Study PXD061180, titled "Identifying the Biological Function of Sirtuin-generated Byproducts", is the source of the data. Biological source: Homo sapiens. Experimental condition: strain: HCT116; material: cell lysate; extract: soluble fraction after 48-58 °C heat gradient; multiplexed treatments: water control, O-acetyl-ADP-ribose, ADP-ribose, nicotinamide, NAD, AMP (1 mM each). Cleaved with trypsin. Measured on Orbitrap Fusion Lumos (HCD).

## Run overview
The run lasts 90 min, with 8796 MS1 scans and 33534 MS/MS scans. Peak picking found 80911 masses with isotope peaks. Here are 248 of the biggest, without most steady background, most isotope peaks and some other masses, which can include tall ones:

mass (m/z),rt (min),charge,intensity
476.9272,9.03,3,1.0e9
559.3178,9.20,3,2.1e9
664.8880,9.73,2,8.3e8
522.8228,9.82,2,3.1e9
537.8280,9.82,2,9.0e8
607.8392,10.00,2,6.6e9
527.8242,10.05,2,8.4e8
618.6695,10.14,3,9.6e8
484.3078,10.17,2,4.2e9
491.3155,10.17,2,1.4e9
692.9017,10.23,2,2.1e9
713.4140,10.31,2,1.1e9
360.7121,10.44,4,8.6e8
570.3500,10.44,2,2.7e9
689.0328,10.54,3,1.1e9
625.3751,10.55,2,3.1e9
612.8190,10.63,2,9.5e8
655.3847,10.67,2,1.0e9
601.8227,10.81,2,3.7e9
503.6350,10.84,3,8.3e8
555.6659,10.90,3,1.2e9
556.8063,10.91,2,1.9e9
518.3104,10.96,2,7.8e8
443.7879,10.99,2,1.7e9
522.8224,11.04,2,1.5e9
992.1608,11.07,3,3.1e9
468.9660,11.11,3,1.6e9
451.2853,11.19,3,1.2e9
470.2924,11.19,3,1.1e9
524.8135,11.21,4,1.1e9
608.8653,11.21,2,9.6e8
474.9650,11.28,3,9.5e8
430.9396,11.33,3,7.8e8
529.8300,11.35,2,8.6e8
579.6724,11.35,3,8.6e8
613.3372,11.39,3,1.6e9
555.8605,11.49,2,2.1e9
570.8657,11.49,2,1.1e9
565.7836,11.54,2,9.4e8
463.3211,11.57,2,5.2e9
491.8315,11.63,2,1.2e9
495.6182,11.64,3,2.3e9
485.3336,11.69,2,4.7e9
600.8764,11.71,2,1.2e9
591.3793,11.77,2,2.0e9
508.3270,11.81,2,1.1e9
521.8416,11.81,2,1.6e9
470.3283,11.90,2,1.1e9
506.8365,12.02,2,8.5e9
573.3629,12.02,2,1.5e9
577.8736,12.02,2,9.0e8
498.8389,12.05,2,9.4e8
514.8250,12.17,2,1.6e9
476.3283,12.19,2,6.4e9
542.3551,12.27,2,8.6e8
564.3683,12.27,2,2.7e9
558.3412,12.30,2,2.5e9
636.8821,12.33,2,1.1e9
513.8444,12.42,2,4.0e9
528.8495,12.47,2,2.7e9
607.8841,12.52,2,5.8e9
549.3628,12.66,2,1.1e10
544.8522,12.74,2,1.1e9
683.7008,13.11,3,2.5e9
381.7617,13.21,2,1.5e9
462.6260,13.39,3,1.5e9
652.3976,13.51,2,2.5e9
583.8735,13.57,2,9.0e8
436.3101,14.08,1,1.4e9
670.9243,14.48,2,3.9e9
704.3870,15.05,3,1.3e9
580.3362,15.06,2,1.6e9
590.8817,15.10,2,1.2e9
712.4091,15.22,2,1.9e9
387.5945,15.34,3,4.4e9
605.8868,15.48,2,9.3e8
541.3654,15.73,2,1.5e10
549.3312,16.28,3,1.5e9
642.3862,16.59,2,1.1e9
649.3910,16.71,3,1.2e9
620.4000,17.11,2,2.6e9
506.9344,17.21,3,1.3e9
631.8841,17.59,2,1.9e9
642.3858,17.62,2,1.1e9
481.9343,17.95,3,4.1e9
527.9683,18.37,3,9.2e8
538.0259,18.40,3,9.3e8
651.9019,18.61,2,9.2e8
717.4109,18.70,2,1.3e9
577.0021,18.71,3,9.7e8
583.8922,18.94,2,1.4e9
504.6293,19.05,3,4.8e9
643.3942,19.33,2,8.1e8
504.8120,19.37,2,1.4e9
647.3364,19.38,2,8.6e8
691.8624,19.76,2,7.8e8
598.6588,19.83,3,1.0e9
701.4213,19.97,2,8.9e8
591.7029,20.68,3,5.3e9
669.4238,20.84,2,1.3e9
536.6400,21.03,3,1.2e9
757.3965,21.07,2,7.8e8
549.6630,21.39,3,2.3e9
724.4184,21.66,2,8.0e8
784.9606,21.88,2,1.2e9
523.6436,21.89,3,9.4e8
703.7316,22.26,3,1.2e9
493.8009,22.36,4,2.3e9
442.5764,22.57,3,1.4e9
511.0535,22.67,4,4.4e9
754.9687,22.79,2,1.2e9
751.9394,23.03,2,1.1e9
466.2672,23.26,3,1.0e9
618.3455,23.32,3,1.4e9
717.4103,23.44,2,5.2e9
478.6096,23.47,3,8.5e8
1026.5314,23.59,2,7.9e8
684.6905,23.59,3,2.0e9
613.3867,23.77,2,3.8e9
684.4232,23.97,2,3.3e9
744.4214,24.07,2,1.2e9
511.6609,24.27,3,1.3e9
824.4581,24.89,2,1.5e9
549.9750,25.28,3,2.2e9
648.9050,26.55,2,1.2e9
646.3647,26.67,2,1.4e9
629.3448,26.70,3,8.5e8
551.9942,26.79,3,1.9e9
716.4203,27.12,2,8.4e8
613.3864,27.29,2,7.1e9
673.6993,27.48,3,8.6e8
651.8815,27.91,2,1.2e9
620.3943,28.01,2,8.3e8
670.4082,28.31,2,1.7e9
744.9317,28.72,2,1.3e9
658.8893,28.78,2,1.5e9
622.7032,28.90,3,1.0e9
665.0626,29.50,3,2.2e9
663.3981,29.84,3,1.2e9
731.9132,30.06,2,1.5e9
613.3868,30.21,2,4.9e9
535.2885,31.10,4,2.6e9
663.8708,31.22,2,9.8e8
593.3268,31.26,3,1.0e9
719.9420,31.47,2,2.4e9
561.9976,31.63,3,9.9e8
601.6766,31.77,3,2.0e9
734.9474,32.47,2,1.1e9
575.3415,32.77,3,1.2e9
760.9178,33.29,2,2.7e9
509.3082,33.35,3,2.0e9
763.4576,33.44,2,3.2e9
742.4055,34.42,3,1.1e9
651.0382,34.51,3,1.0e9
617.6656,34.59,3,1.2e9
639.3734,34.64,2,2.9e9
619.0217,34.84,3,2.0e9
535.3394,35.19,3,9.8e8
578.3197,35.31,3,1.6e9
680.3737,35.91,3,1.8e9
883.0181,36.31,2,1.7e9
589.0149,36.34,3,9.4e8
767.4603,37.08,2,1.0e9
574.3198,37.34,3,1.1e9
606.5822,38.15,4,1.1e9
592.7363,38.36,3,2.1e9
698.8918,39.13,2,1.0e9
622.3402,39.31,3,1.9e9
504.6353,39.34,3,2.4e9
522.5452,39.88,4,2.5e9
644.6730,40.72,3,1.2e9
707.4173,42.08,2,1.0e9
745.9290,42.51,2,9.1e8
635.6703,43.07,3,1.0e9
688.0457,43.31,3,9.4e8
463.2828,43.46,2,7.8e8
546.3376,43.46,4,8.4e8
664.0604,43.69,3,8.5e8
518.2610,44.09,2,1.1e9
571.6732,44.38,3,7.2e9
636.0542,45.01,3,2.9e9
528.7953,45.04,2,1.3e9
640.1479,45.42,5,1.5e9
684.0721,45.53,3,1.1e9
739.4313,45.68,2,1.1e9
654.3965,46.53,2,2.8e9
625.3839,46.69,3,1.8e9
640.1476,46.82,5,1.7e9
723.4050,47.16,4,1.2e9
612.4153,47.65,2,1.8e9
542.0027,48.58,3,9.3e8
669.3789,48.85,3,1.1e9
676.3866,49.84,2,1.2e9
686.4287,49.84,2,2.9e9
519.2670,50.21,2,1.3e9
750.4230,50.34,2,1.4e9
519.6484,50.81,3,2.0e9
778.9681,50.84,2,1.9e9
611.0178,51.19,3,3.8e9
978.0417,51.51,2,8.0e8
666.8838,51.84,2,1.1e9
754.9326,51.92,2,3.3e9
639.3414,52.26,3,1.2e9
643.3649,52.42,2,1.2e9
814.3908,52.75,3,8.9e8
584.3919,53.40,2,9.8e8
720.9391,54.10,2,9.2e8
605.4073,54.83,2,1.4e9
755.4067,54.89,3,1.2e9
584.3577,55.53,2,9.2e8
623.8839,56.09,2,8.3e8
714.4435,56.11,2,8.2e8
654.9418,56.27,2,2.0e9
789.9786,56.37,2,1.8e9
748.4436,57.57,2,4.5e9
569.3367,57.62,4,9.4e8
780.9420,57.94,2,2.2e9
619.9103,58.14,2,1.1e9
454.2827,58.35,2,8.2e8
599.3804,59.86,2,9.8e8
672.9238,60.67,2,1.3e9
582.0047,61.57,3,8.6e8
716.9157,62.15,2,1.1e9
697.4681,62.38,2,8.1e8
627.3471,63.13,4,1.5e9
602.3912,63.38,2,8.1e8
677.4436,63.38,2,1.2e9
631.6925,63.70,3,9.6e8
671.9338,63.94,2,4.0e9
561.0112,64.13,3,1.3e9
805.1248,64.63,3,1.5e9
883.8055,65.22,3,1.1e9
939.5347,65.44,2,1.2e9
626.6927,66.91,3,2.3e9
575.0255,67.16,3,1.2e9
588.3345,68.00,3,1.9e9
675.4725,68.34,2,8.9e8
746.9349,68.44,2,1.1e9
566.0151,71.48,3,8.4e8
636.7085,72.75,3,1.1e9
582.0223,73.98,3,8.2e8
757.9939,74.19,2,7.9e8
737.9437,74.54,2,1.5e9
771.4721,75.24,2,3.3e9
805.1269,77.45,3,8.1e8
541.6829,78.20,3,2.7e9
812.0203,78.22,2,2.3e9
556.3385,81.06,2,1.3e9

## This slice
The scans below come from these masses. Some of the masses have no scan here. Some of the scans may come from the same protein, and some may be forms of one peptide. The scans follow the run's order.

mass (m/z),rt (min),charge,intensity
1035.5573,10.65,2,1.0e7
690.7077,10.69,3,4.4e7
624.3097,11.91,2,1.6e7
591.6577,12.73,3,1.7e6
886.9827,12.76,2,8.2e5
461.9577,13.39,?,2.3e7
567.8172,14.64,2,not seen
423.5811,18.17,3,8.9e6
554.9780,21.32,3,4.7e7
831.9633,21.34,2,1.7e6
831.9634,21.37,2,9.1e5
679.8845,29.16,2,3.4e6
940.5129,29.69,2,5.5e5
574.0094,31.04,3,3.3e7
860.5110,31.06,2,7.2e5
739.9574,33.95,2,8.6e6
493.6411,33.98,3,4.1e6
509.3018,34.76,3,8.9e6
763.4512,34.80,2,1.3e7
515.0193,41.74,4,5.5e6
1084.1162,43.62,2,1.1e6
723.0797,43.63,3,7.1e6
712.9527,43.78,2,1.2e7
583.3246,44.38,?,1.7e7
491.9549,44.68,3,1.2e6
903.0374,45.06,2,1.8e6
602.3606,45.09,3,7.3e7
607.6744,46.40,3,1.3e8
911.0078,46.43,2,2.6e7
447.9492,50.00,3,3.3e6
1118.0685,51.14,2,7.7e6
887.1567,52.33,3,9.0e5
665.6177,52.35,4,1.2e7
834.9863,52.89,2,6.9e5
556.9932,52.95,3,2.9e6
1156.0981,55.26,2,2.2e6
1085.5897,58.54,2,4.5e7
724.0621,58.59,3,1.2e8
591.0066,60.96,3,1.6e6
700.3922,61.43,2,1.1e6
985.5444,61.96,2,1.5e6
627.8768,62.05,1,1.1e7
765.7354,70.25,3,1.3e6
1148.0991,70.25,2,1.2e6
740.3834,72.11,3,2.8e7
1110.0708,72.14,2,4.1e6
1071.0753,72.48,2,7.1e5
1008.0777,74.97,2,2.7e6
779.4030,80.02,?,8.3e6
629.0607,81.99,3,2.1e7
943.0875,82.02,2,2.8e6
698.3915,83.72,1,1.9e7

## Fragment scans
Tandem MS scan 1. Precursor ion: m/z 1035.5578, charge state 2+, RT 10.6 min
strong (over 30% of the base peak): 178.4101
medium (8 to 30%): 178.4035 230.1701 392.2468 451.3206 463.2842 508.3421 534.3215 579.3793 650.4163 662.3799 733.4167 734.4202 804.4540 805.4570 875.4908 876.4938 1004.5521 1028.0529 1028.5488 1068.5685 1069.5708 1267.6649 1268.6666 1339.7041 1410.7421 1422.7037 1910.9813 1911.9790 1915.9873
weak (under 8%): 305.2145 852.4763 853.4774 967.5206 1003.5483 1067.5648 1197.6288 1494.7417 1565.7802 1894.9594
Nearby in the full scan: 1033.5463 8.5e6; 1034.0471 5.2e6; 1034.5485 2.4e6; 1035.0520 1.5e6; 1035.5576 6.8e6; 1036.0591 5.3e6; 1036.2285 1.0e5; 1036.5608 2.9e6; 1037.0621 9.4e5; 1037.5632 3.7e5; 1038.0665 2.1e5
Annotated peaks:
tag ion: 305.2145
b1: 392.2468
y1: 451.3206
b2: 463.2842
y2: 508.3421
b3: 534.3215
y3: 579.3793
y4: 650.4163
b4: 662.3799
b5: 733.4167
b6: 804.4540
y6: 852.4763
b7: 875.4908
b8: 1003.5483
y8: 1067.5648
Rank 1: [+304.2071]-SAAQAAAQTNSN[+0.9840]AAGK[+304.2071] [0.98]
Source protein: SERPINE1 mRNA-binding protein 1 (SERBP1, Q8NC51)

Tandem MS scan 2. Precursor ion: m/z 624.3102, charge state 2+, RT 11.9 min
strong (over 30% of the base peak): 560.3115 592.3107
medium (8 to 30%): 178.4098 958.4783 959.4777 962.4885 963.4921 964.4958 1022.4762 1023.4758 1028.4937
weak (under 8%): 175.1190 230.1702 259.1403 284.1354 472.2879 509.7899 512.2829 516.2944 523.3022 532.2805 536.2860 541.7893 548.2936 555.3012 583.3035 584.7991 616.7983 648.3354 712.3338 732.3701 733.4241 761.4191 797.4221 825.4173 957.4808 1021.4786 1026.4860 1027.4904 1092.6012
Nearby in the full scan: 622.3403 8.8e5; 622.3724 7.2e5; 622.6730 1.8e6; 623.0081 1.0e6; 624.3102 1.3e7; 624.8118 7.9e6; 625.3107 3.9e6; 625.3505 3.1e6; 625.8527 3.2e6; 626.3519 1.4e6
Annotated peaks:
y1: 175.1190
y2-NH3: 259.1403
y4-CH4SO: 472.2879
y4: 536.2860
a2: 555.3012
parent-CH4SO²⁺: 592.3107
b3-CH4SO: 648.3354
b3: 712.3338
y6-CH4SO: 732.3701
b4-CH4SO: 761.4191
a4: 797.4221
b4: 825.4173
Rank 1: [+304.2071]-M[+15.9949]MEIM[+15.9949]TR [0.55]; or [+304.2071]-MM[+15.9949]EIM[+15.9949]TR [0.30]
The site of the modification is ambiguous.
Source protein: Small ribosomal subunit protein eS1 (RPS3A, P61247)

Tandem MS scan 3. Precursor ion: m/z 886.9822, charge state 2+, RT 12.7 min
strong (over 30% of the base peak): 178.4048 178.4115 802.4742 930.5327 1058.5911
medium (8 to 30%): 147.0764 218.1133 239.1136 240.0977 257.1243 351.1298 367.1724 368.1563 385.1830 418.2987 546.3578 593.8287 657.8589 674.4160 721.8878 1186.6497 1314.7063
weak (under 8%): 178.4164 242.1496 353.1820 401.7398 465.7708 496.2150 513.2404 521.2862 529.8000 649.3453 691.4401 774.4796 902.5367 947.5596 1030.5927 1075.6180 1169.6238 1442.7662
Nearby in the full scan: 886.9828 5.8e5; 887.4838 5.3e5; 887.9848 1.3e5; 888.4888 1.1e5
Annotated peaks:
y1: 147.0764
y2: 218.1133
int QQQ: 385.1830
b1: 418.2987
int QQQQ: 513.2404
b2: 546.3578
b3: 674.4160
a4: 774.4796
b4: 802.4742
a5: 902.5367
b5: 930.5327
a6: 1030.5927
b6: 1058.5911
b7-NH3: 1169.6238
b7: 1186.6497
b8: 1314.7063
b9: 1442.7662
Rank 1: [+304.2071]-LQQQQQQQQLAQ [0.99]
Source protein: GRB10-interacting GYF protein 2 (GIGYF2, Q6Y7W6)

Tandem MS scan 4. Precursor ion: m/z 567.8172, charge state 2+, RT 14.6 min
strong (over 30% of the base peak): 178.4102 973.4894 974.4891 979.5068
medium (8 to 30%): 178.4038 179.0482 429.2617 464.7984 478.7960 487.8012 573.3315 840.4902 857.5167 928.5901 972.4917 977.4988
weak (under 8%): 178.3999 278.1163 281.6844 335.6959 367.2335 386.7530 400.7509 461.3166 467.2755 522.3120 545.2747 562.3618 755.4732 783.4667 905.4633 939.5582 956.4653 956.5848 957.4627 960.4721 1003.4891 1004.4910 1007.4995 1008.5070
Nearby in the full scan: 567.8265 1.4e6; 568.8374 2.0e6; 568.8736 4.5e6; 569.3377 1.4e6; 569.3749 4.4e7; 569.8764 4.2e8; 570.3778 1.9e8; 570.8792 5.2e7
Annotated peaks:
y1: 179.0482
y2: 278.1163
int PLGV: 367.2335
b4²⁺: 400.7509
b5²⁺: 429.2617
b1: 461.3166
b6²⁺: 478.7960
y5: 545.2747
a2: 562.3618
b2-NH3: 573.3315
b4-NH3: 783.4667
b5-NH3: 840.4902
b5: 857.5167
a6: 928.5901
b6-NH3: 939.5582
b6: 956.5848
Rank 1: [+304.2071]-REPLGVC[+57.0215] [0.98]
Source protein: 4-trimethylaminobutyraldehyde dehydrogenase (ALDH9A1, P49189)

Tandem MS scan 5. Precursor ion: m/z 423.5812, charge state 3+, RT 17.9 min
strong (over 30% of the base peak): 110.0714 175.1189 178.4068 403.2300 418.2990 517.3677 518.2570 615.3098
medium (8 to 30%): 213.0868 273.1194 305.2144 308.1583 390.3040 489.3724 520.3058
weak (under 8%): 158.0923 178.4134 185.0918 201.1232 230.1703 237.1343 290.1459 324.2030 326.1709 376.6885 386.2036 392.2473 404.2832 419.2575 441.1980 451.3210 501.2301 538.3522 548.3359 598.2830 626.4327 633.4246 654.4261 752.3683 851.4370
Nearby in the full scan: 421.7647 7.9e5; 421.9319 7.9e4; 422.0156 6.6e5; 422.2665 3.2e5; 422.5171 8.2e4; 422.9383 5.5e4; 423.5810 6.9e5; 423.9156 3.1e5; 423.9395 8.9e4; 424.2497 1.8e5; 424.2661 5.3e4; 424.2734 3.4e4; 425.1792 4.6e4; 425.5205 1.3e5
Annotated peaks:
imm. H: 110.0714
y1-NH3: 158.0923
y1: 175.1189
int PD-CO: 185.0918
int PD: 213.0868
int VH: 237.1343
y2-NH3: 273.1194
y2: 290.1459
tag ion: 305.2144
y5²⁺: 308.1583
int PDL: 326.1709
y6²⁺: 376.6885
y3-NH3: 386.2036
a1: 390.3040
y3: 403.2300
b1: 418.2990
int PDLD: 441.1980
a2: 489.3724
y4-NH3: 501.2301
b2: 517.3677
y4: 518.2570
y5-NH3: 598.2830
y5: 615.3098
a3: 626.4327
b3: 654.4261
y6: 752.3683
y7: 851.4370
Rank 1: [+304.2071]-LVHPDLDR [0.99]
Source protein: Eukaryotic translation initiation factor 6 (EIF6, P56537)

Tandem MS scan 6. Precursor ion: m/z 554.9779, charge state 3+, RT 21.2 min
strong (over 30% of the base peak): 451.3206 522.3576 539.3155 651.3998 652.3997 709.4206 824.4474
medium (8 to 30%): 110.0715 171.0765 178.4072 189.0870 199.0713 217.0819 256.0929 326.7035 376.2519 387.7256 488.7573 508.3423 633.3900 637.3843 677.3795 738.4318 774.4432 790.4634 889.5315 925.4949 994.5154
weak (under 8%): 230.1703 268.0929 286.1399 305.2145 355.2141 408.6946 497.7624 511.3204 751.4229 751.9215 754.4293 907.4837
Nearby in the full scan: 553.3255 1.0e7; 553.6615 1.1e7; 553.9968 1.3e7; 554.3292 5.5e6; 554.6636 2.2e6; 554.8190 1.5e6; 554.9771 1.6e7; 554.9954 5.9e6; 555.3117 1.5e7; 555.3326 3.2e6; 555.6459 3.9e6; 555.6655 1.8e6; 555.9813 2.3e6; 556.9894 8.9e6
Annotated peaks:
int TS-H2O: 171.0765
int TS: 189.0870
int DT-H2O: 199.0713
int DT: 217.0819
int LGD: 286.1399
tag ion: 305.2145
b1: 376.2519
y1: 451.3206
a2: 511.3204
y2: 522.3576
b2: 539.3155
y3-H2O: 633.3900
y3: 651.3998
b3: 652.3997
b4: 709.4206
y4: 738.4318
b5: 824.4474
b6-H2O: 907.4837
b6: 925.4949
b7-H2O: 994.5154
Rank 1: [+304.2071]-AYLGDTSEAK[+304.2071] [0.99]
Source protein: GRB10-interacting GYF protein 2 (GIGYF2, Q6Y7W6)

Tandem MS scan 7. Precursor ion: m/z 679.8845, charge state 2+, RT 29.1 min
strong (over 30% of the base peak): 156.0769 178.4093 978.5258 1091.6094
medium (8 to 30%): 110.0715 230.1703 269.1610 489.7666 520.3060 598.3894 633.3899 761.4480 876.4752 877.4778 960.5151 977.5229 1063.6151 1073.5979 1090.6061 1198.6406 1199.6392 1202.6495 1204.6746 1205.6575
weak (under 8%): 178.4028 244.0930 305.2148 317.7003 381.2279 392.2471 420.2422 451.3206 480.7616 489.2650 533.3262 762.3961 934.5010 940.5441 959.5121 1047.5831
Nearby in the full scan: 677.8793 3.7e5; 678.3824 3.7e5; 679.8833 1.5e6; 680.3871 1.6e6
Annotated peaks:
imm. H: 110.0715
y1: 156.0769
int QD: 244.0930
y2: 269.1610
tag ion: 305.2148
b1: 392.2471
b2: 520.3060
b3: 633.3899
b4: 761.4480
b5: 876.4752
b6-H2O: 959.5121
b6: 977.5229
b7: 1090.6061
Rank 1: [+304.2071]-SQLQDTLIH [0.99]
Source protein: mRNA-decapping enzyme 1A (DCP1A, Q9NPI6)

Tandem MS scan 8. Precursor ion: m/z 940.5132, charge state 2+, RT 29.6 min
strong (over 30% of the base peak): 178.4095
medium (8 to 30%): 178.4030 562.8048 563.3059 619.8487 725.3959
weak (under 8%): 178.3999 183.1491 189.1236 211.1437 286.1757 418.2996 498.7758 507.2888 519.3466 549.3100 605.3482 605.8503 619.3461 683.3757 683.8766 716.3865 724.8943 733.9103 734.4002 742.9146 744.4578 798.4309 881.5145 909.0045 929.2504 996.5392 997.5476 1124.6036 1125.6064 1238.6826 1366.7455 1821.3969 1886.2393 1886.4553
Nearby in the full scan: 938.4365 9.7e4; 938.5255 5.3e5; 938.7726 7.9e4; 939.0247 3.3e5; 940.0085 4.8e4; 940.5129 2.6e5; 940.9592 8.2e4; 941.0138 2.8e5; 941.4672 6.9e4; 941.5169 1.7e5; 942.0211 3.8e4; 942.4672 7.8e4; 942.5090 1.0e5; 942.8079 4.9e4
Annotated peaks:
y2: 189.1236
y3: 286.1757
b1: 418.2996
b2: 519.3466
b7²⁺: 562.8048
b7²⁺+i: 563.3059
b8²⁺: 619.3461
b9²⁺: 683.3757
b9²⁺+i: 683.8766
b10-H2O²⁺: 724.8943
b4: 744.4578
b5: 881.5145
b6: 996.5392
b7: 1124.6036
Rank 1: [+304.2071]-LTPQHDQIQTQPLG [0.99]
Source protein: mRNA-decapping enzyme 1A (DCP1A, Q9NPI6)

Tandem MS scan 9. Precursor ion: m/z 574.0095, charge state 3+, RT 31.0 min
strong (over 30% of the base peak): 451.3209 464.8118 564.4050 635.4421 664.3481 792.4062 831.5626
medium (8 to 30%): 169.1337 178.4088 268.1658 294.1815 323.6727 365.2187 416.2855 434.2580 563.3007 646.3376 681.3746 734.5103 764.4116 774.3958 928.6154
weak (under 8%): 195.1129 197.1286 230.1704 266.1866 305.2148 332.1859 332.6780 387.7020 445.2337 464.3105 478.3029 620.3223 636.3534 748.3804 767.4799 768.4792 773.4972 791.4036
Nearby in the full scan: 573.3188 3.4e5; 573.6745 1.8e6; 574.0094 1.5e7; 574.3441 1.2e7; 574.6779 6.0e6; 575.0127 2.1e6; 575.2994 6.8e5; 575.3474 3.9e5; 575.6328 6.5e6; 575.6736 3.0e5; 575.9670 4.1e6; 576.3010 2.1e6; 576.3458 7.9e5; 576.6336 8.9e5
Annotated peaks:
int PV-CO: 169.1337
int PP: 195.1129
int PV: 197.1286
int PVA: 268.1658
int PPV: 294.1815
tag ion: 305.2148
int PPVA: 365.2187
y5²⁺: 416.2855
b1: 434.2580
y1: 451.3209
y6²⁺: 464.8118
int PPVAL: 478.3029
b2: 563.3007
y2: 564.4050
y3: 635.4421
a3: 636.3534
b3-H2O: 646.3376
b3: 664.3481
y4: 734.5103
a4: 764.4116
b4-H2O: 774.3958
b4: 792.4062
y5: 831.5626
y6: 928.6154
Rank 1: [+304.2071]-EETQPPVALK[+304.2071] [0.99]
Source protein: SERPINE1 mRNA-binding protein 1 (SERBP1, Q8NC51)

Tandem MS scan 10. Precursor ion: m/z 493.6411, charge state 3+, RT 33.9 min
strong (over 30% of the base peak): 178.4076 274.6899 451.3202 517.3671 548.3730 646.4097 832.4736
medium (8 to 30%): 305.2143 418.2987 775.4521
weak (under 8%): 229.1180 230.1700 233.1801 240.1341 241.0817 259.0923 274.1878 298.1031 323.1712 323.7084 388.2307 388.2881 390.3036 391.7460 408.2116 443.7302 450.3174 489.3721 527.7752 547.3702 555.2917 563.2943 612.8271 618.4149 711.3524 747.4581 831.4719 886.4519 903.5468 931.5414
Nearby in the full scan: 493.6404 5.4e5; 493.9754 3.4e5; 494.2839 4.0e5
Annotated peaks:
int VE: 229.1180
int EE-H2O: 241.0817
int EE: 259.0923
y2²⁺: 274.6899
tag ion: 305.2143
a1: 390.3036
b1: 418.2987
y1: 451.3202
a2: 489.3721
b2: 517.3671
y2: 548.3730
a3: 618.4149
b3: 646.4097
a4: 747.4581
b4: 775.4521
b5: 832.4736
a6: 903.5468
b6: 931.5414
Rank 1: [+304.2071]-LVEEGVPK[+304.2071] [0.99]
Source protein: Acetyl-coenzyme A transporter 1 (SLC33A1, O00400)

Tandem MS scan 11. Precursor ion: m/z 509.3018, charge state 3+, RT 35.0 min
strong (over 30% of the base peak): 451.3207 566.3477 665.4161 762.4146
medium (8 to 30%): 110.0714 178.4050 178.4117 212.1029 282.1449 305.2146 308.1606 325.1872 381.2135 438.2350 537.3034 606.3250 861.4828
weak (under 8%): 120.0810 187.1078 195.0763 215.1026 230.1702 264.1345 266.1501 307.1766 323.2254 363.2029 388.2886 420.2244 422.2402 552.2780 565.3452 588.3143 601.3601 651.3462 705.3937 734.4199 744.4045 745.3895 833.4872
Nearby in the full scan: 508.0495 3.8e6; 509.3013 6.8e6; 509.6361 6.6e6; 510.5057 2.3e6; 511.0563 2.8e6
Annotated peaks:
int SV: 187.1078
b2-NH3: 195.0763
b2: 212.1029
int VD: 215.1026
int PPS-H2O: 264.1345
int PPS: 282.1449
tag ion: 305.2146
b3-H2O: 307.1766
b3-NH3: 308.1606
b3: 325.1872
int PPSV: 381.2135
b4: 422.2402
int PPSVG: 438.2350
y1: 451.3207
int PPSVGV: 537.3034
y2: 566.3477
b6-H2O: 588.3143
y9²⁺: 601.3601
b6: 606.3250
y3: 665.4161
b7: 705.3937
a8: 734.4199
b8-H2O: 744.4045
b8-NH3: 745.3895
b8: 762.4146
a9: 833.4872
b9: 861.4828
Rank 1: NPLPPSVGVVDK[+304.2071] [0.99]
Source protein: SERPINE1 mRNA-binding protein 1 (SERBP1, Q8NC51)

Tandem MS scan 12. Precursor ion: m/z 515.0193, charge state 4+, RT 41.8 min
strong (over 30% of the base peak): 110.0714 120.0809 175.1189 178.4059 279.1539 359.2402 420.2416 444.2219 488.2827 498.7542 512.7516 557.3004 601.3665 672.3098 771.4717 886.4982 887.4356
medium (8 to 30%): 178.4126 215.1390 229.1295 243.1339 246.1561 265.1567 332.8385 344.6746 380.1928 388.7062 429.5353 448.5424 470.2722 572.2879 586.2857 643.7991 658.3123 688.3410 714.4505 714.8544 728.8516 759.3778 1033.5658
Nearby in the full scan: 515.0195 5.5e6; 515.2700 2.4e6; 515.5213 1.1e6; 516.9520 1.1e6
Annotated peaks:
imm. H: 110.0714
imm. F: 120.0809
y1: 175.1189
int LE-CO: 215.1390
y2-NH3: 229.1295
int LE: 243.1339
y2: 246.1561
b2²⁺: 279.1539
b3²⁺: 344.6746
y3: 359.2402
b4²⁺: 380.1928
b1: 420.2416
b8³⁺: 429.5353
b5²⁺: 444.2219
b9³⁺: 448.5424
y4-H2O: 470.2722
y4: 488.2827
b6²⁺: 512.7516
b2: 557.3004
b7²⁺: 586.2857
y5: 601.3665
b8²⁺: 643.7991
b9²⁺: 672.3098
b3: 688.3410
y6: 714.4505
b10²⁺: 728.8516
b4: 759.3778
y7: 771.4717
y8: 886.4982
b5: 887.4356
y9: 1033.5658
Rank 1: [+304.2071]-DHMAQHFN[+0.9840]GLLEIAR [0.99]
Source protein: Transportin-3 (TNPO3, Q9Y5L0)

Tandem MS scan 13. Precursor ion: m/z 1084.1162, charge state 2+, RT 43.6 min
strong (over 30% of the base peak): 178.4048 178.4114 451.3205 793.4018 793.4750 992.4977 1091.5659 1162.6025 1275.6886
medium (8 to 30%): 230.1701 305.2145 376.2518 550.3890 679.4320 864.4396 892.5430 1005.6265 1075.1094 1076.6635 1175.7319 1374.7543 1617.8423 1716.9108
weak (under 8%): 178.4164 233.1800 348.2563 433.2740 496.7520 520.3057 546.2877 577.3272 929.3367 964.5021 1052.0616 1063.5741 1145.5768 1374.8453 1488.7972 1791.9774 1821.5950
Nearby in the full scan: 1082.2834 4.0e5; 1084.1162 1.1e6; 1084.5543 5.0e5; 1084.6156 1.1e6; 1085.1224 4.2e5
Annotated peaks:
tag ion: 305.2145
a1: 348.2563
b1: 376.2518
b2: 433.2740
y1: 451.3205
b3: 520.3057
y2: 550.3890
b4: 577.3272
y3: 679.4320
b6: 793.4018
y4: 793.4750
b7: 864.4396
y5: 892.5430
a8: 964.5021
b8: 992.4977
y6: 1005.6265
a9: 1063.5741
parent-H2O²⁺: 1075.1094
y7: 1076.6635
b9: 1091.5659
b10-NH3: 1145.5768
b10: 1162.6025
y8: 1175.7319
b11: 1275.6886
b12: 1374.7543
b13: 1488.7972
b14: 1617.8423
b15: 1716.9108
y15: 1791.9774
Rank 1: [+304.2071]-AGSGTDAQVALVNEVK[+304.2071] [0.99]
Source protein: E3 ubiquitin-protein ligase HUWE1 (HUWE1, Q7Z6Z7)

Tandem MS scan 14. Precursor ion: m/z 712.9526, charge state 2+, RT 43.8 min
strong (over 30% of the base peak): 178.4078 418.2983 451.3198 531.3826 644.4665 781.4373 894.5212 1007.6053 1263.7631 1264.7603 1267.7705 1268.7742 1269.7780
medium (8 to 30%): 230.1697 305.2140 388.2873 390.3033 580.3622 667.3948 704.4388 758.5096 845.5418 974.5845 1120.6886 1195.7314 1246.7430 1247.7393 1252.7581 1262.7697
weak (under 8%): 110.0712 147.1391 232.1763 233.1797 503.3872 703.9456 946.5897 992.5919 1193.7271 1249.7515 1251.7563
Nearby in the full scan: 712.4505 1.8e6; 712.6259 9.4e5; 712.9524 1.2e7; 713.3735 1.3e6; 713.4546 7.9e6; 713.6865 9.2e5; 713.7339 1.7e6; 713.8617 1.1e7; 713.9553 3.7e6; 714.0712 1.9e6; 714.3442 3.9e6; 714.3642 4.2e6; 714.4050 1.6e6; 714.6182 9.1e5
Annotated peaks:
tag ion: 305.2140
a1: 390.3033
b1: 418.2983
y1: 451.3198
a2: 503.3872
b2: 531.3826
y2: 580.3622
b3: 644.4665
y3: 667.3948
parent-H2O²⁺: 703.9456
parent-NH3²⁺: 704.4388
b4: 758.5096
y4: 781.4373
b5: 845.5418
y5: 894.5212
a6: 946.5897
b6: 974.5845
y6: 1007.6053
Rank 1: [+304.2071]-LLLNSEK[+304.2071] [0.99]
Source protein: Leucine--tRNA ligase, cytoplasmic (LARS1, Q9P2J5)

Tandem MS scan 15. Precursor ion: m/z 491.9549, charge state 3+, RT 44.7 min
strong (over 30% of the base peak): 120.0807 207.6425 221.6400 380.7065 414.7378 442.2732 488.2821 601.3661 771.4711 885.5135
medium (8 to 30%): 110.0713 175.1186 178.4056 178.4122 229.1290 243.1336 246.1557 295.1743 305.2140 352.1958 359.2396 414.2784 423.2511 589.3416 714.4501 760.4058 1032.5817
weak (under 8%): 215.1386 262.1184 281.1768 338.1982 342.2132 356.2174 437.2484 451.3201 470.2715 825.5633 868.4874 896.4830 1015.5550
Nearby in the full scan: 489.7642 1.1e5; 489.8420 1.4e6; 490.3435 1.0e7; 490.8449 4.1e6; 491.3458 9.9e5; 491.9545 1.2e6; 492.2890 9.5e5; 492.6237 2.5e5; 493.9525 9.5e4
Relative to scan 12, the neutral mass is about 583.21 Da lighter. Shared peaks include scan 12's y1, y2, y3, y4, y5, y6 and y7. Shifted by that mass, divided by the ion's charge: scan 12's b8²⁺ to 352.1958 (b3²⁺ here), b9²⁺ to 380.7065 (b4²⁺ here), b10²⁺ to 437.2484 (b5²⁺ here).
Annotated peaks:
imm. H: 110.0713
imm. F: 120.0807
y1: 175.1186
int LE-CO: 215.1386
b1²⁺: 221.6400
y2-NH3: 229.1290
int LE: 243.1336
y2: 246.1557
int FN: 262.1184
b2²⁺: 295.1743
tag ion: 305.2140
y3-NH3: 342.2132
b3²⁺: 352.1958
int LLE: 356.2174
y3: 359.2396
b4²⁺: 380.7065
a1: 414.2784
b5²⁺: 437.2484
b1: 442.2732
y4-H2O: 470.2715
y4: 488.2821
b2: 589.3416
y5: 601.3661
y6: 714.4501
b4: 760.4058
y7: 771.4711
y8-NH3: 868.4874
y8: 885.5135
y9-NH3: 1015.5550
y9: 1032.5817
Rank 1: [+304.2071]-HFNGLLEIAR [0.99]
Source protein: Transportin-3 (TNPO3, Q9Y5L0)

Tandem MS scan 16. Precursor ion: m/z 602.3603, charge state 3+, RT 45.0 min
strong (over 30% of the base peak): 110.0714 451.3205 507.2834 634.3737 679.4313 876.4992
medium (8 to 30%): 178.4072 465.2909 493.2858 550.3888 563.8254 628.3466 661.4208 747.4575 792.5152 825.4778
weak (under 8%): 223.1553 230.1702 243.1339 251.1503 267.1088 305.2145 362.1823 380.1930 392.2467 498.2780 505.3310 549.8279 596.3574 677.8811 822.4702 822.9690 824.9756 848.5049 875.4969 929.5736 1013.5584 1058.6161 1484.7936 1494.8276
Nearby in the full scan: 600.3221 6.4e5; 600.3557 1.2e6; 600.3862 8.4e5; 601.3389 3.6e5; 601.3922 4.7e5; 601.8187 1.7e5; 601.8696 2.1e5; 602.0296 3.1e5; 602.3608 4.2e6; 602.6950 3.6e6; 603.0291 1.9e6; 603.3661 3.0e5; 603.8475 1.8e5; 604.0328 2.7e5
Annotated peaks:
imm. H: 110.0714
int HI-CO: 223.1553
int LE: 243.1339
int HI: 251.1503
int EH: 267.1088
tag ion: 305.2145
int LEH-H2O: 362.1823
int LEH: 380.1930
b1: 392.2467
y1: 451.3205
y5²⁺: 465.2909
b6-H2O²⁺: 498.2780
b2: 505.3310
b6²⁺: 507.2834
y2: 550.3888
b7²⁺: 563.8254
parent-H2O³⁺: 596.3574
b8²⁺: 628.3466
b3: 634.3737
y3-H2O: 661.4208
b9²⁺: 677.8811
y3: 679.4313
b4: 747.4575
y4: 792.5152
a5: 848.5049
b5: 876.4992
y5: 929.5736
b6: 1013.5584
y6: 1058.6161
Rank 1: [+304.2071]-SLELEHIEVK[+304.2071] [0.99]
Source protein: Leucine--tRNA ligase, cytoplasmic (LARS1, Q9P2J5)

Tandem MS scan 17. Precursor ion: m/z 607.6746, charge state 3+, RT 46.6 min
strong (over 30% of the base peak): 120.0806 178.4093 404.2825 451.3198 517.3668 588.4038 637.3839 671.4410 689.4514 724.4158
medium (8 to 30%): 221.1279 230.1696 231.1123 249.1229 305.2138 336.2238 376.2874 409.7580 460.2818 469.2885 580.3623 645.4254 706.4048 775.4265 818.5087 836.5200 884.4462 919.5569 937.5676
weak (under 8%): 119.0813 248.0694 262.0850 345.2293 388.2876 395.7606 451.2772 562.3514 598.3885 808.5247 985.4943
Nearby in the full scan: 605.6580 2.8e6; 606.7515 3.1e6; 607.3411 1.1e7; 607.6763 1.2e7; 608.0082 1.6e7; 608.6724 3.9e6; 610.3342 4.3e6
Annotated peaks:
imm. F: 120.0806
int TF-CO: 221.1279
int TF-H2O: 231.1123
int C[+57.0215]S: 248.0694
int TF: 249.1229
int TC[+57.0215]: 262.0850
tag ion: 305.2138
a1: 376.2874
b1: 404.2825
y1: 451.3198
b2: 517.3668
y2-H2O: 562.3514
y2: 580.3623
b3: 588.4038
y3: 637.3839
b4-H2O: 671.4410
b4: 689.4514
y4-H2O: 706.4048
y4: 724.4158
a5: 808.5247
b5-H2O: 818.5087
b5: 836.5200
y5: 884.4462
b6-H2O: 919.5569
b6: 937.5676
y6: 985.4943
Rank 1: [+304.2071]-VIATFTC[+57.0215]SGEK[+304.2071] [0.99]
Source protein: 4-trimethylaminobutyraldehyde dehydrogenase (ALDH9A1, P49189)

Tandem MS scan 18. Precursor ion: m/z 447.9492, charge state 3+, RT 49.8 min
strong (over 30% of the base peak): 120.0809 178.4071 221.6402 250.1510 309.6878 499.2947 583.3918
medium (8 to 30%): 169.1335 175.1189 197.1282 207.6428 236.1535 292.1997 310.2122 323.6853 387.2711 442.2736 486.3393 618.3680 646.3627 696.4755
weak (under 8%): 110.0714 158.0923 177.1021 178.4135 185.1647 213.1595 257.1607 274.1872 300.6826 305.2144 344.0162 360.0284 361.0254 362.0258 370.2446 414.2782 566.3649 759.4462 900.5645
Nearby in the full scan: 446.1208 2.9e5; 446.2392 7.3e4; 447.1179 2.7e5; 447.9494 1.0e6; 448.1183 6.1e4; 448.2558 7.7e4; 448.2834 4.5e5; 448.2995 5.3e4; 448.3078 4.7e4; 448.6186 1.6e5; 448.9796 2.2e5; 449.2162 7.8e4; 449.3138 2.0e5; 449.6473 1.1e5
Annotated peaks:
imm. H: 110.0714
imm. F: 120.0809
y1-NH3: 158.0923
int PV-CO: 169.1335
y1: 175.1189
int VL-CO: 185.1647
int PV: 197.1282
int VL: 213.1595
b1²⁺: 221.6402
b2²⁺: 250.1510
y2-NH3: 257.1607
y2: 274.1872
y5²⁺: 292.1997
tag ion: 305.2144
int LPV: 310.2122
b3²⁺: 323.6853
y3-NH3: 370.2446
y3: 387.2711
a1: 414.2782
b1: 442.2736
y4: 486.3393
b2: 499.2947
y5-NH3: 566.3649
y5: 583.3918
a3: 618.3680
b3: 646.3627
y6: 696.4755
b4: 759.4462
y8: 900.5645
Rank 1: [+304.2071]-HGFLPVLVR [0.99]
Source protein: E3 ubiquitin-protein ligase HUWE1 (HUWE1, Q7Z6Z7)

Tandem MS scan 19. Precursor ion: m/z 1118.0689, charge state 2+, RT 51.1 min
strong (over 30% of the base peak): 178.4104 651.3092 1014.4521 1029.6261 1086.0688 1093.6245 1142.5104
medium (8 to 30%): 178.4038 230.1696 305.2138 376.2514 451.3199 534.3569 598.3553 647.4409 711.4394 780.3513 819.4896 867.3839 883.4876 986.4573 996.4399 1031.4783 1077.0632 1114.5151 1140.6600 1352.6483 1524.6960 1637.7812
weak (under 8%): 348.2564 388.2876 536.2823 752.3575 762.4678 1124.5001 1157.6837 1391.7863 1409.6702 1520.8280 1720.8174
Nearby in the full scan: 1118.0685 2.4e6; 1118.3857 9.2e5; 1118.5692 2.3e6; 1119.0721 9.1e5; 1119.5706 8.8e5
Annotated peaks:
tag ion: 305.2138
a1: 348.2564
b1: 376.2514
y1: 451.3199
y2-CH4SO: 534.3569
b2: 536.2823
y2: 598.3553
y3-CH4SO: 647.4409
b3: 651.3092
y3: 711.4394
a4: 752.3575
y4-CH4SO: 762.4678
b4: 780.3513
y5-CH4SO: 819.4896
b5: 867.3839
y5: 883.4876
a6: 986.4573
b6-H2O: 996.4399
b6: 1014.4521
y7-CH4SO: 1029.6261
parent-CH4SO²⁺: 1086.0688
y7: 1093.6245
a7: 1114.5151
b7-H2O: 1124.5001
b7: 1142.5104
y8-CH4SO: 1157.6837
b9: 1352.6483
y10-CH4SO: 1391.7863
b10: 1409.6702
y11-CH4SO: 1520.8280
b11: 1524.6960
b12: 1637.7812
b13-CH4SO: 1720.8174
Rank 1: [+304.2071]-AC[+57.0215]DESFQPLGDIM[+15.9949]K[+304.2071] [0.99]
Source protein: GRB10-interacting GYF protein 2 (GIGYF2, Q6Y7W6)

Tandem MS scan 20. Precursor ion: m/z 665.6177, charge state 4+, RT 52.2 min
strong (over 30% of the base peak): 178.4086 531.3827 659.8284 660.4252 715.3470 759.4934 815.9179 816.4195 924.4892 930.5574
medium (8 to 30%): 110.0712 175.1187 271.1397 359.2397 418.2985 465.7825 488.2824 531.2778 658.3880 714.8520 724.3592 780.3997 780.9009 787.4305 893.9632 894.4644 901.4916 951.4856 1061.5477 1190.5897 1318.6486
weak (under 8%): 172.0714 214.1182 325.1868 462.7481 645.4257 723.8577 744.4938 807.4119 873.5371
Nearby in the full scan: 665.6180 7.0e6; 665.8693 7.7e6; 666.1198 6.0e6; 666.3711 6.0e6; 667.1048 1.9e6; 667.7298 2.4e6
Annotated peaks:
imm. H: 110.0712
int NG: 172.0714
y1: 175.1187
int VN: 214.1182
int VNG: 271.1397
y3: 359.2397
b1: 418.2985
y8²⁺: 462.7481
y4: 488.2824
y9²⁺: 531.2778
b2: 531.3827
y6: 658.3880
y12²⁺: 659.8284
b3: 660.4252
y13-H2O²⁺: 714.8520
y13-NH3²⁺: 715.3470
y13²⁺: 723.8577
y13²⁺+i: 724.3592
b4: 759.4934
y14²⁺: 780.3997
y14²⁺+i: 780.9009
y7: 787.4305
y15-NH3²⁺: 807.4119
y15²⁺: 815.9179
y15²⁺+i: 816.4195
b5: 873.5371
y17²⁺: 893.9632
y17²⁺+i: 894.4644
y8: 924.4892
b6: 930.5574
y9: 1061.5477
y10: 1190.5897
y12: 1318.6486
Rank 1: [+304.2071]-LLEVNGVALQGAEHHEAVEALR [0.99]
Source protein: Protein scribble homolog (SCRIB, Q14160)

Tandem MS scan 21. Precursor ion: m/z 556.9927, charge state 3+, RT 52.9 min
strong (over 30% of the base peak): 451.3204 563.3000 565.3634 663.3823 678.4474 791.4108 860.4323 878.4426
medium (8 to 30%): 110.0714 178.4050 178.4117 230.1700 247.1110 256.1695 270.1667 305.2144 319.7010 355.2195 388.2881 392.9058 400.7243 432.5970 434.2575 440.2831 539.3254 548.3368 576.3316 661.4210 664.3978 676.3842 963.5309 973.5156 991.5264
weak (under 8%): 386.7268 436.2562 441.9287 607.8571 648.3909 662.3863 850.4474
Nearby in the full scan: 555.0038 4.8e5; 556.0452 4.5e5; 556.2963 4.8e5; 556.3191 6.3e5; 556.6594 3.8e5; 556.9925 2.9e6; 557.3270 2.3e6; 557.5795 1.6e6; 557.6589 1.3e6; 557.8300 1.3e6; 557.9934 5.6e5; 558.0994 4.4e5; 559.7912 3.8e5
Annotated peaks:
tag ion: 305.2144
b1: 434.2575
y1: 451.3204
y2-NH3: 548.3368
b2: 563.3000
y2: 565.3634
a3: 648.3909
y3-NH3: 661.4210
b3: 676.3842
y3: 678.4474
b4: 791.4108
a5: 850.4474
b5-H2O: 860.4323
b5: 878.4426
a6: 963.5309
b6-H2O: 973.5156
b6: 991.5264
Rank 1: [+304.2071]-EEIDSILNK[+304.2071] [0.99]
Source protein: Spermine synthase (SMS, P52788)

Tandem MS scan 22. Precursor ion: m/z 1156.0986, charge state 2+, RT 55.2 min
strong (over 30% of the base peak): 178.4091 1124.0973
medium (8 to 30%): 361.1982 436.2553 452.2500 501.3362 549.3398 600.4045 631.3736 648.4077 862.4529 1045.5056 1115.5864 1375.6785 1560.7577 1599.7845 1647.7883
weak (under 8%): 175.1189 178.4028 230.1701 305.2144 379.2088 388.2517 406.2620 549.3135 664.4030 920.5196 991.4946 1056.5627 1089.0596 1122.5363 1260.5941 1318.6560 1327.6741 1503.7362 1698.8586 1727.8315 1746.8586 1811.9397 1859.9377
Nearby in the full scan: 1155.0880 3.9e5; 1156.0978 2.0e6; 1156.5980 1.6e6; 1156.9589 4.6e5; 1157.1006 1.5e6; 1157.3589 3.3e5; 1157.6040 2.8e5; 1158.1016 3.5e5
Annotated peaks:
y1: 175.1189
tag ion: 305.2144
y3-H2O: 361.1982
y3: 379.2088
b1: 452.2500
b2-CH4SO: 501.3362
y5: 549.3135
b3-CH4SO: 600.4045
b3: 664.4030
y8: 862.4529
y9: 991.4946
y10: 1122.5363
parent-CH4SO²⁺: 1124.0973
y12: 1318.6560
y13: 1375.6785
y14: 1503.7362
y15: 1560.7577
y16: 1647.7883
y17: 1746.8586
y18: 1859.9377
Rank 1: [+304.2071]-M[+15.9949]LVSGQGPVMENAQGLGFR [0.99]
Source protein: Haloacid dehalogenase-like hydrolase domain-containing 5 (HDHD5, Q9BXW7)

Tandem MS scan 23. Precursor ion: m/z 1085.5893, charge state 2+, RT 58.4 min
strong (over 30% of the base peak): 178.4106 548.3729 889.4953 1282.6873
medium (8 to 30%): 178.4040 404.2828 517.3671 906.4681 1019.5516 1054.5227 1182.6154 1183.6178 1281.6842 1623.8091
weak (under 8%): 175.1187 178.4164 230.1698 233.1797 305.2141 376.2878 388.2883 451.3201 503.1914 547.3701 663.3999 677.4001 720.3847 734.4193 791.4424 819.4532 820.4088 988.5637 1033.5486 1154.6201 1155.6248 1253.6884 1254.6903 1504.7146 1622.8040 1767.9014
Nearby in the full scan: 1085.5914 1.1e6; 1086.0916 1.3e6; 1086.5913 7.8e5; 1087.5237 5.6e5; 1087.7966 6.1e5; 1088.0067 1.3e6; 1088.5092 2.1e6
Annotated peaks:
tag ion: 305.2141
a1: 376.2878
b1: 404.2828
y1: 451.3201
b2: 517.3671
y2: 548.3729
y3: 663.3999
b3: 677.4001
b4: 734.4193
b5: 791.4424
y5: 889.4953
b6: 906.4681
y6: 988.5637
b7: 1019.5516
a8: 1154.6201
a8+i: 1155.6248
b8: 1182.6154
b8+i: 1183.6178
a9: 1253.6884
b9: 1281.6842
b9+i: 1282.6873
b12: 1622.8040
Rank 1: [+304.2071]-VLC[+57.0215]GGDIYVPEDPK[+304.2071] [0.99]
Source protein: 4-trimethylaminobutyraldehyde dehydrogenase (ALDH9A1, P49189)

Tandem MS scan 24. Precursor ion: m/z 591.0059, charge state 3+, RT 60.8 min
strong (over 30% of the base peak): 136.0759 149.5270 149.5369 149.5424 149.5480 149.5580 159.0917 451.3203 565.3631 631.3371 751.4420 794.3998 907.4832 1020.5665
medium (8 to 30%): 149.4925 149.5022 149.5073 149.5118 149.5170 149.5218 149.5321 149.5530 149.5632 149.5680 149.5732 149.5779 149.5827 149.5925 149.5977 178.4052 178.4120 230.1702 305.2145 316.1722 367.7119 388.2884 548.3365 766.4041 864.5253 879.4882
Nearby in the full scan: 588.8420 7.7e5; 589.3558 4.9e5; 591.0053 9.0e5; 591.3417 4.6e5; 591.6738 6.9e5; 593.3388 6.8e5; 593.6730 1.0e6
Annotated peaks:
imm. Y: 136.0759
imm. W: 159.0917
tag ion: 305.2145
y3-NH3²⁺: 367.7119
y1: 451.3203
y2-NH3: 548.3365
y2: 565.3631
b3: 631.3371
y3: 751.4420
a4: 766.4041
b4: 794.3998
y4: 864.5253
a5: 879.4882
b5: 907.4832
b6: 1020.5665
Rank 1: [+304.2071]-PNDYLLWNK[+304.2071] [0.99]
Source protein: Peroxisomal targeting signal 1 receptor (PEX5, P50542)

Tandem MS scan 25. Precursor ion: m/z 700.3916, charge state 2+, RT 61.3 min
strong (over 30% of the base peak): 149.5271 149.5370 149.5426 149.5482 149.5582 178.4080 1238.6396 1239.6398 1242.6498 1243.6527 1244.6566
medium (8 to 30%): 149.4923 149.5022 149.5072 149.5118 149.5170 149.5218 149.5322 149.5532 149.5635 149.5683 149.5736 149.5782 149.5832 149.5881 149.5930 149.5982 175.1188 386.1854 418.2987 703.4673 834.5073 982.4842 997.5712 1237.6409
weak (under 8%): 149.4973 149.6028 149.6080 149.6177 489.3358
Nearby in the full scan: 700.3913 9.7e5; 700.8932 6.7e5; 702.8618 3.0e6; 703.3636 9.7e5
Annotated peaks:
y1: 175.1188
y3-NH3: 386.1854
b1: 418.2987
b2: 489.3358
b4: 703.4673
b5: 834.5073
y8: 982.4842
b6: 997.5712
Rank 1: [+304.2071]-IALTMYPMR [0.90]
Source protein: Eukaryotic translation initiation factor 3 subunit L (EIF3L, Q9Y262)

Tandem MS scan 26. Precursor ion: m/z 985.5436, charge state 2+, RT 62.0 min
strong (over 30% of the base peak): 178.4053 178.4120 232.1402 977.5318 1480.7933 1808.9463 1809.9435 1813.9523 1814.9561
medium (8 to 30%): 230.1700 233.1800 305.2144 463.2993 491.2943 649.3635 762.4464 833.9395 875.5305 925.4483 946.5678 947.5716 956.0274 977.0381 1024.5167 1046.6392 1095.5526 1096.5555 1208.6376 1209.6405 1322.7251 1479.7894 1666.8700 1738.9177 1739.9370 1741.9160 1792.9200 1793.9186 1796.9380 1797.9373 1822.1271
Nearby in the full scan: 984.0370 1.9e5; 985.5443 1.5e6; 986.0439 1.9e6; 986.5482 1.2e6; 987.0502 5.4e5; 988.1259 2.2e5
Annotated peaks: none made
Rank 1: none found

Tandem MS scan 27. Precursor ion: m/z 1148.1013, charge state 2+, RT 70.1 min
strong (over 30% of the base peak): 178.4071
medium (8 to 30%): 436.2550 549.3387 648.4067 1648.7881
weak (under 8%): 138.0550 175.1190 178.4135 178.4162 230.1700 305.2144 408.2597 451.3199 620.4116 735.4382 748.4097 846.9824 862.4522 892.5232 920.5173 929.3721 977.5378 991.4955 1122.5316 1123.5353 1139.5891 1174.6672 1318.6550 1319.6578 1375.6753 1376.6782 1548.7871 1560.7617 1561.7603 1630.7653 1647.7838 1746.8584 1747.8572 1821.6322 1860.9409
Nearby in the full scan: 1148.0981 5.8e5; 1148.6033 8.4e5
Against scan 22, the neutral mass is about 15.99 Da lighter. The peaks in common include scan 22's y1, y8, y9, y10, y12, y13, y15 and y16. Moved by the same mass: that scan's b1 to 436.2550, b3 to 648.4067.
Annotated peaks:
y1: 175.1190
tag ion: 305.2144
a1: 408.2597
b1: 436.2550
b2: 549.3387
a3: 620.4116
b3: 648.4067
b4: 735.4382
y7: 748.4097
y8: 862.4522
a6: 892.5232
b6: 920.5173
b7: 977.5378
y9: 991.4955
y10: 1122.5316
parent-NH3²⁺: 1139.5891
y12: 1318.6550
y13: 1375.6753
y13+i: 1376.6782
y15: 1560.7617
y16-NH3: 1630.7653
y16: 1647.7838
Rank 1: [+304.2071]-MLVSGQGPVMENAQGLGFR [0.99]
Source protein: Haloacid dehalogenase-like hydrolase domain-containing 5 (HDHD5, Q9BXW7)

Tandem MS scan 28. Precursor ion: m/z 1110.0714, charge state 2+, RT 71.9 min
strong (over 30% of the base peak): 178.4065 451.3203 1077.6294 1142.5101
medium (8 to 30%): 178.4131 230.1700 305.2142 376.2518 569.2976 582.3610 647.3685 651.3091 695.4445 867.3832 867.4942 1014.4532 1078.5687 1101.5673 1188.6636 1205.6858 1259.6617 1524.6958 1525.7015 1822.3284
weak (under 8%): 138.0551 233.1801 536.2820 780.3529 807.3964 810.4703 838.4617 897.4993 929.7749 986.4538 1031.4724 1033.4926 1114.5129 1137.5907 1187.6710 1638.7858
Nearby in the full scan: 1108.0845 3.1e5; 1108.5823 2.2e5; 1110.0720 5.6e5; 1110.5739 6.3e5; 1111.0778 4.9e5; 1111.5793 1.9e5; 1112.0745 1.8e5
Relative to scan 19, this peptide measures about 15.99 Da lighter. Recurring here: that scan's b2, b3, b4, b5, b6, b7, b11 and y1. Shifted by that mass: that scan's y2 to 582.3610, y3 to 695.4445, y5 to 867.4942, y7 to 1077.6294.
Annotated peaks:
tag ion: 305.2142
b1: 376.2518
y1: 451.3203
b2: 536.2820
y2: 582.3610
b3: 651.3091
y3: 695.4445
b4: 780.3529
y4: 810.4703
b5: 867.3832
y5: 867.4942
a6: 986.4538
b6: 1014.4532
y7: 1077.6294
a7: 1114.5129
b7: 1142.5101
y8-H2O: 1187.6710
y8-NH3: 1188.6636
y8: 1205.6858
b11: 1524.6958
b11+i: 1525.7015
Rank 1: [+304.2071]-AC[+57.0215]DESFQPLGDIMK[+304.2071] [0.99]
Source protein: GRB10-interacting GYF protein 2 (GIGYF2, Q6Y7W6)

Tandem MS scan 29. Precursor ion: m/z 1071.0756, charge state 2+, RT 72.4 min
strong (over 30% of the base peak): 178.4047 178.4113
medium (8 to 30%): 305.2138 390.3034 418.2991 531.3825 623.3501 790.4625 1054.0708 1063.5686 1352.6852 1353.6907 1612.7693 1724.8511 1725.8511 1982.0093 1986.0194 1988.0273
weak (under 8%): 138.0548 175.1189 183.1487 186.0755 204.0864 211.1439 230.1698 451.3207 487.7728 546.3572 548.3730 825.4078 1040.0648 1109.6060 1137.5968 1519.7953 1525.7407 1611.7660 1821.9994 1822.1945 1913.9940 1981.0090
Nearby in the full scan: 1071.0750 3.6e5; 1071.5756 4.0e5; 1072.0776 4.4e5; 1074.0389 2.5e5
Annotated peaks:
y1: 175.1189
tag ion: 305.2138
a1: 390.3034
b1: 418.2991
b2: 531.3825
y5: 623.3501
b5: 790.4625
y7: 825.4078
Rank 1: [+304.2071]-ILSGDVNLAESDLAYTR [0.90]
Source protein: Spermine synthase (SMS, P52788)

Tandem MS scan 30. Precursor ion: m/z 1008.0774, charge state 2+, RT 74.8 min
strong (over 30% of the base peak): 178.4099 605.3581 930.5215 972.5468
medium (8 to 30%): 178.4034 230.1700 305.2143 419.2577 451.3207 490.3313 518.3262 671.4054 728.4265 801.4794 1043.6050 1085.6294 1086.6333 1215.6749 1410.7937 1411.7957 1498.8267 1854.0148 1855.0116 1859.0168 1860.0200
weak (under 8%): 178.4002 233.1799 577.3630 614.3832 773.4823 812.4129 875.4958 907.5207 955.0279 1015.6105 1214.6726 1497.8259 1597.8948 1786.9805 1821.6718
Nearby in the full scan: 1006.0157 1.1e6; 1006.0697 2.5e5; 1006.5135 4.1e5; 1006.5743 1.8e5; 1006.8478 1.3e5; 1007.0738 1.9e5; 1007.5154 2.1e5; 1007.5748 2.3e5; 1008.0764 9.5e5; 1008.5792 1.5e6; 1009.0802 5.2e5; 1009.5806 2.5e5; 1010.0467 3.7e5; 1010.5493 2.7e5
Annotated peaks:
tag ion: 305.2143
b1: 419.2577
y1: 451.3207
a2: 490.3313
b2: 518.3262
a3: 577.3630
b3: 605.3581
y2: 614.3832
y3: 671.4054
y4: 728.4265
a5: 773.4823
b5: 801.4794
y5: 875.4958
b6: 930.5215
y6: 972.5468
a7: 1015.6105
b7: 1043.6050
y7: 1085.6294
y7+i: 1086.6333
y8: 1214.6726
y10: 1410.7937
y11: 1497.8259
Rank 1: [+304.2071]-NVSPVELPFGGYK[+304.2071] [0.99]
Source protein: 4-trimethylaminobutyraldehyde dehydrogenase (ALDH9A1, P49189)

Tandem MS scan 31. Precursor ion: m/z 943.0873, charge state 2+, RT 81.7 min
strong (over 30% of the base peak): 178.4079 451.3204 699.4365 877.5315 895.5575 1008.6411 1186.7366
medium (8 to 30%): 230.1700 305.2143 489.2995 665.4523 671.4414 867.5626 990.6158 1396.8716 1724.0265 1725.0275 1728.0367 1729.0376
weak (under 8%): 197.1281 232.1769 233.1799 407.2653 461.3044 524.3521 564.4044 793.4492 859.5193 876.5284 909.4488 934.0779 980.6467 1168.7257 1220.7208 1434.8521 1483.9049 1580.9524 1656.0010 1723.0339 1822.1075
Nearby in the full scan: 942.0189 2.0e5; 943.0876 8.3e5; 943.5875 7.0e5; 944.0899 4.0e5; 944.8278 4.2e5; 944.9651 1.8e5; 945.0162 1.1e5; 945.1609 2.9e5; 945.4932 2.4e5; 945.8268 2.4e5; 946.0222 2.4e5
Annotated peaks:
int PV: 197.1281
tag ion: 305.2143
int PLPV: 407.2653
y1: 451.3204
a2: 461.3044
b2: 489.2995
y2: 564.4044
y3: 665.4523
a4: 671.4414
b4: 699.4365
y5-H2O: 859.5193
a6: 867.5626
y5: 877.5315
b6: 895.5575
parent-H2O²⁺: 934.0779
a7: 980.6467
y6: 990.6158
b7: 1008.6411
y8-H2O: 1168.7257
y8: 1186.7366
b9: 1220.7208
y10: 1396.8716
b11: 1434.8521
y11: 1483.9049
Rank 1: [+304.2071]-PSPLPVIPDTIK[+304.2071] [0.99]
Source protein: E3 ubiquitin-protein ligase HUWE1 (HUWE1, Q7Z6Z7)

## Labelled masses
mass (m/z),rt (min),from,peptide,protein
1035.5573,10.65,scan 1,[+304.2071]-SAAQAAAQTNSN[+0.9840]AAGK[+304.2071],SERBP1
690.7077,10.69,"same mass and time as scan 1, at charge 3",[+304.2071]-SAAQAAAQTNSN[+0.9840]AAGK[+304.2071],SERBP1
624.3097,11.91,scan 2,[+304.2071]-M[+15.9949]MEIM[+15.9949]TR (site uncertain),RPS3A
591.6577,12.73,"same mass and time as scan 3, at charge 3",[+304.2071]-LQQQQQQQQLAQ,GIGYF2
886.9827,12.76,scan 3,[+304.2071]-LQQQQQQQQLAQ,GIGYF2
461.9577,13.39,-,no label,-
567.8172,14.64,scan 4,[+304.2071]-REPLGVC[+57.0215],ALDH9A1
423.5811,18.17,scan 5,[+304.2071]-LVHPDLDR,EIF6
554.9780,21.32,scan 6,[+304.2071]-AYLGDTSEAK[+304.2071],GIGYF2
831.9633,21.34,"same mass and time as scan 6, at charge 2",[+304.2071]-AYLGDTSEAK[+304.2071],GIGYF2
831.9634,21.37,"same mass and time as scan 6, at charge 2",[+304.2071]-AYLGDTSEAK[+304.2071],GIGYF2
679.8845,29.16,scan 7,[+304.2071]-SQLQDTLIH,DCP1A
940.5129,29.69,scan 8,[+304.2071]-LTPQHDQIQTQPLG,DCP1A
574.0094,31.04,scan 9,[+304.2071]-EETQPPVALK[+304.2071],SERBP1
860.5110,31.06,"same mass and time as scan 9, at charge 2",[+304.2071]-EETQPPVALK[+304.2071],SERBP1
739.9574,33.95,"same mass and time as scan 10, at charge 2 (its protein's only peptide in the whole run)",[+304.2071]-LVEEGVPK[+304.2071],SLC33A1 (rests on one peptide)
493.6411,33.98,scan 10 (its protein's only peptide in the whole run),[+304.2071]-LVEEGVPK[+304.2071],SLC33A1 (rests on one peptide)
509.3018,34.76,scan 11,NPLPPSVGVVDK[+304.2071],SERBP1
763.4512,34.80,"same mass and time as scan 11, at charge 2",NPLPPSVGVVDK[+304.2071],SERBP1
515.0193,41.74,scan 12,[+304.2071]-DHMAQHFN[+0.9840]GLLEIAR,TNPO3
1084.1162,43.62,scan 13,[+304.2071]-AGSGTDAQVALVNEVK[+304.2071],HUWE1
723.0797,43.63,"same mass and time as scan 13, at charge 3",[+304.2071]-AGSGTDAQVALVNEVK[+304.2071],HUWE1
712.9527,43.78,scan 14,[+304.2071]-LLLNSEK[+304.2071],LARS1
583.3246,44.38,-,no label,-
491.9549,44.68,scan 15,[+304.2071]-HFNGLLEIAR,TNPO3
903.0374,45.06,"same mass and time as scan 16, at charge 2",[+304.2071]-SLELEHIEVK[+304.2071],LARS1
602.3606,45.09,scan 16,[+304.2071]-SLELEHIEVK[+304.2071],LARS1
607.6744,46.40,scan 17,[+304.2071]-VIATFTC[+57.0215]SGEK[+304.2071],ALDH9A1
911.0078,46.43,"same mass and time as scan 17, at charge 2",[+304.2071]-VIATFTC[+57.0215]SGEK[+304.2071],ALDH9A1
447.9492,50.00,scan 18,[+304.2071]-HGFLPVLVR,HUWE1
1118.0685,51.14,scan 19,[+304.2071]-AC[+57.0215]DESFQPLGDIM[+15.9949]K[+304.2071],GIGYF2
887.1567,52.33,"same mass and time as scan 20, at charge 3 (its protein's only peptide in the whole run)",[+304.2071]-LLEVNGVALQGAEHHEAVEALR,SCRIB (rests on one peptide)
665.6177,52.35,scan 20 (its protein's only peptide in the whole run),[+304.2071]-LLEVNGVALQGAEHHEAVEALR,SCRIB (rests on one peptide)
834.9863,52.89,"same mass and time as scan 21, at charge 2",[+304.2071]-EEIDSILNK[+304.2071],SMS
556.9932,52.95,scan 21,[+304.2071]-EEIDSILNK[+304.2071],SMS
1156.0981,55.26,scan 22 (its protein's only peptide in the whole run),[+304.2071]-M[+15.9949]LVSGQGPVMENAQGLGFR,HDHD5 (rests on one peptide)
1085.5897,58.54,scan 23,[+304.2071]-VLC[+57.0215]GGDIYVPEDPK[+304.2071],ALDH9A1
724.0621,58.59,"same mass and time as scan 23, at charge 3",[+304.2071]-VLC[+57.0215]GGDIYVPEDPK[+304.2071],ALDH9A1
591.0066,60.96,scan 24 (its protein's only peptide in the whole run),[+304.2071]-PNDYLLWNK[+304.2071],PEX5 (rests on one peptide)
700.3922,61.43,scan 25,[+304.2071]-IALTMYPMR,EIF3L
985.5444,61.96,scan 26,no label,-
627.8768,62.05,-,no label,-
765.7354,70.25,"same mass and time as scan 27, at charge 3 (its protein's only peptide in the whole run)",[+304.2071]-MLVSGQGPVMENAQGLGFR,HDHD5 (rests on one peptide)
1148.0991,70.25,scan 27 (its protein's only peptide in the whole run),[+304.2071]-MLVSGQGPVMENAQGLGFR,HDHD5 (rests on one peptide)
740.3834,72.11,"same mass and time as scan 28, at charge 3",[+304.2071]-AC[+57.0215]DESFQPLGDIMK[+304.2071],GIGYF2
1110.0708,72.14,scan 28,[+304.2071]-AC[+57.0215]DESFQPLGDIMK[+304.2071],GIGYF2
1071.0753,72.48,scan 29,[+304.2071]-ILSGDVNLAESDLAYTR,SMS
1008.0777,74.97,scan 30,[+304.2071]-NVSPVELPFGGYK[+304.2071],ALDH9A1
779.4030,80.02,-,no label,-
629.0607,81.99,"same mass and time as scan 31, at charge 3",[+304.2071]-PSPLPVIPDTIK[+304.2071],HUWE1
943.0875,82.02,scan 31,[+304.2071]-PSPLPVIPDTIK[+304.2071],HUWE1
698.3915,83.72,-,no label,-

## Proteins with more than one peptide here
- Scans 1, 9 and 11: 3 peptides of SERPINE1 mRNA-binding protein 1 (SERBP1, Q8NC51). These scans cover residues 53-68, 80-91 and 93-102 of its 408 residues.
- Scans 3, 6, 19 and 28: 3 peptides of GRB10-interacting GYF protein 2 (GIGYF2, Q6Y7W6). These scans cover residues 572-585, 909-920 and 1176-1185 of its 1299 residues.
- Scans 4, 17, 23 and 30: 4 peptides of 4-trimethylaminobutyraldehyde dehydrogenase (ALDH9A1, P49189). These scans cover residues 39-49, 144-150, 353-366 and 449-461 of its 494 residues.
- Scans 7 and 8: 2 peptides of mRNA-decapping enzyme 1A (DCP1A, Q9NPI6). These scans cover residues 400-413 and 545-553 of its 582 residues.
- Scans 12 and 15: 2 peptides of Transportin-3 (TNPO3, Q9Y5L0). These scans cover residues 532-546 of its 923 residues.
- Scans 13, 18 and 31: 3 peptides of E3 ubiquitin-protein ligase HUWE1 (HUWE1, Q7Z6Z7). These scans cover residues 356-364, 1932-1943 and 2142-2157 of its 4374 residues.
- Scans 14 and 16: 2 peptides of Leucine--tRNA ligase, cytoplasmic (LARS1, Q9P2J5). These scans cover residues 710-716 and 1030-1039 of its 1176 residues.
- Scans 21 and 29: 2 peptides of Spermine synthase (SMS, P52788). These scans cover residues 84-92 and 163-179 of its 366 residues.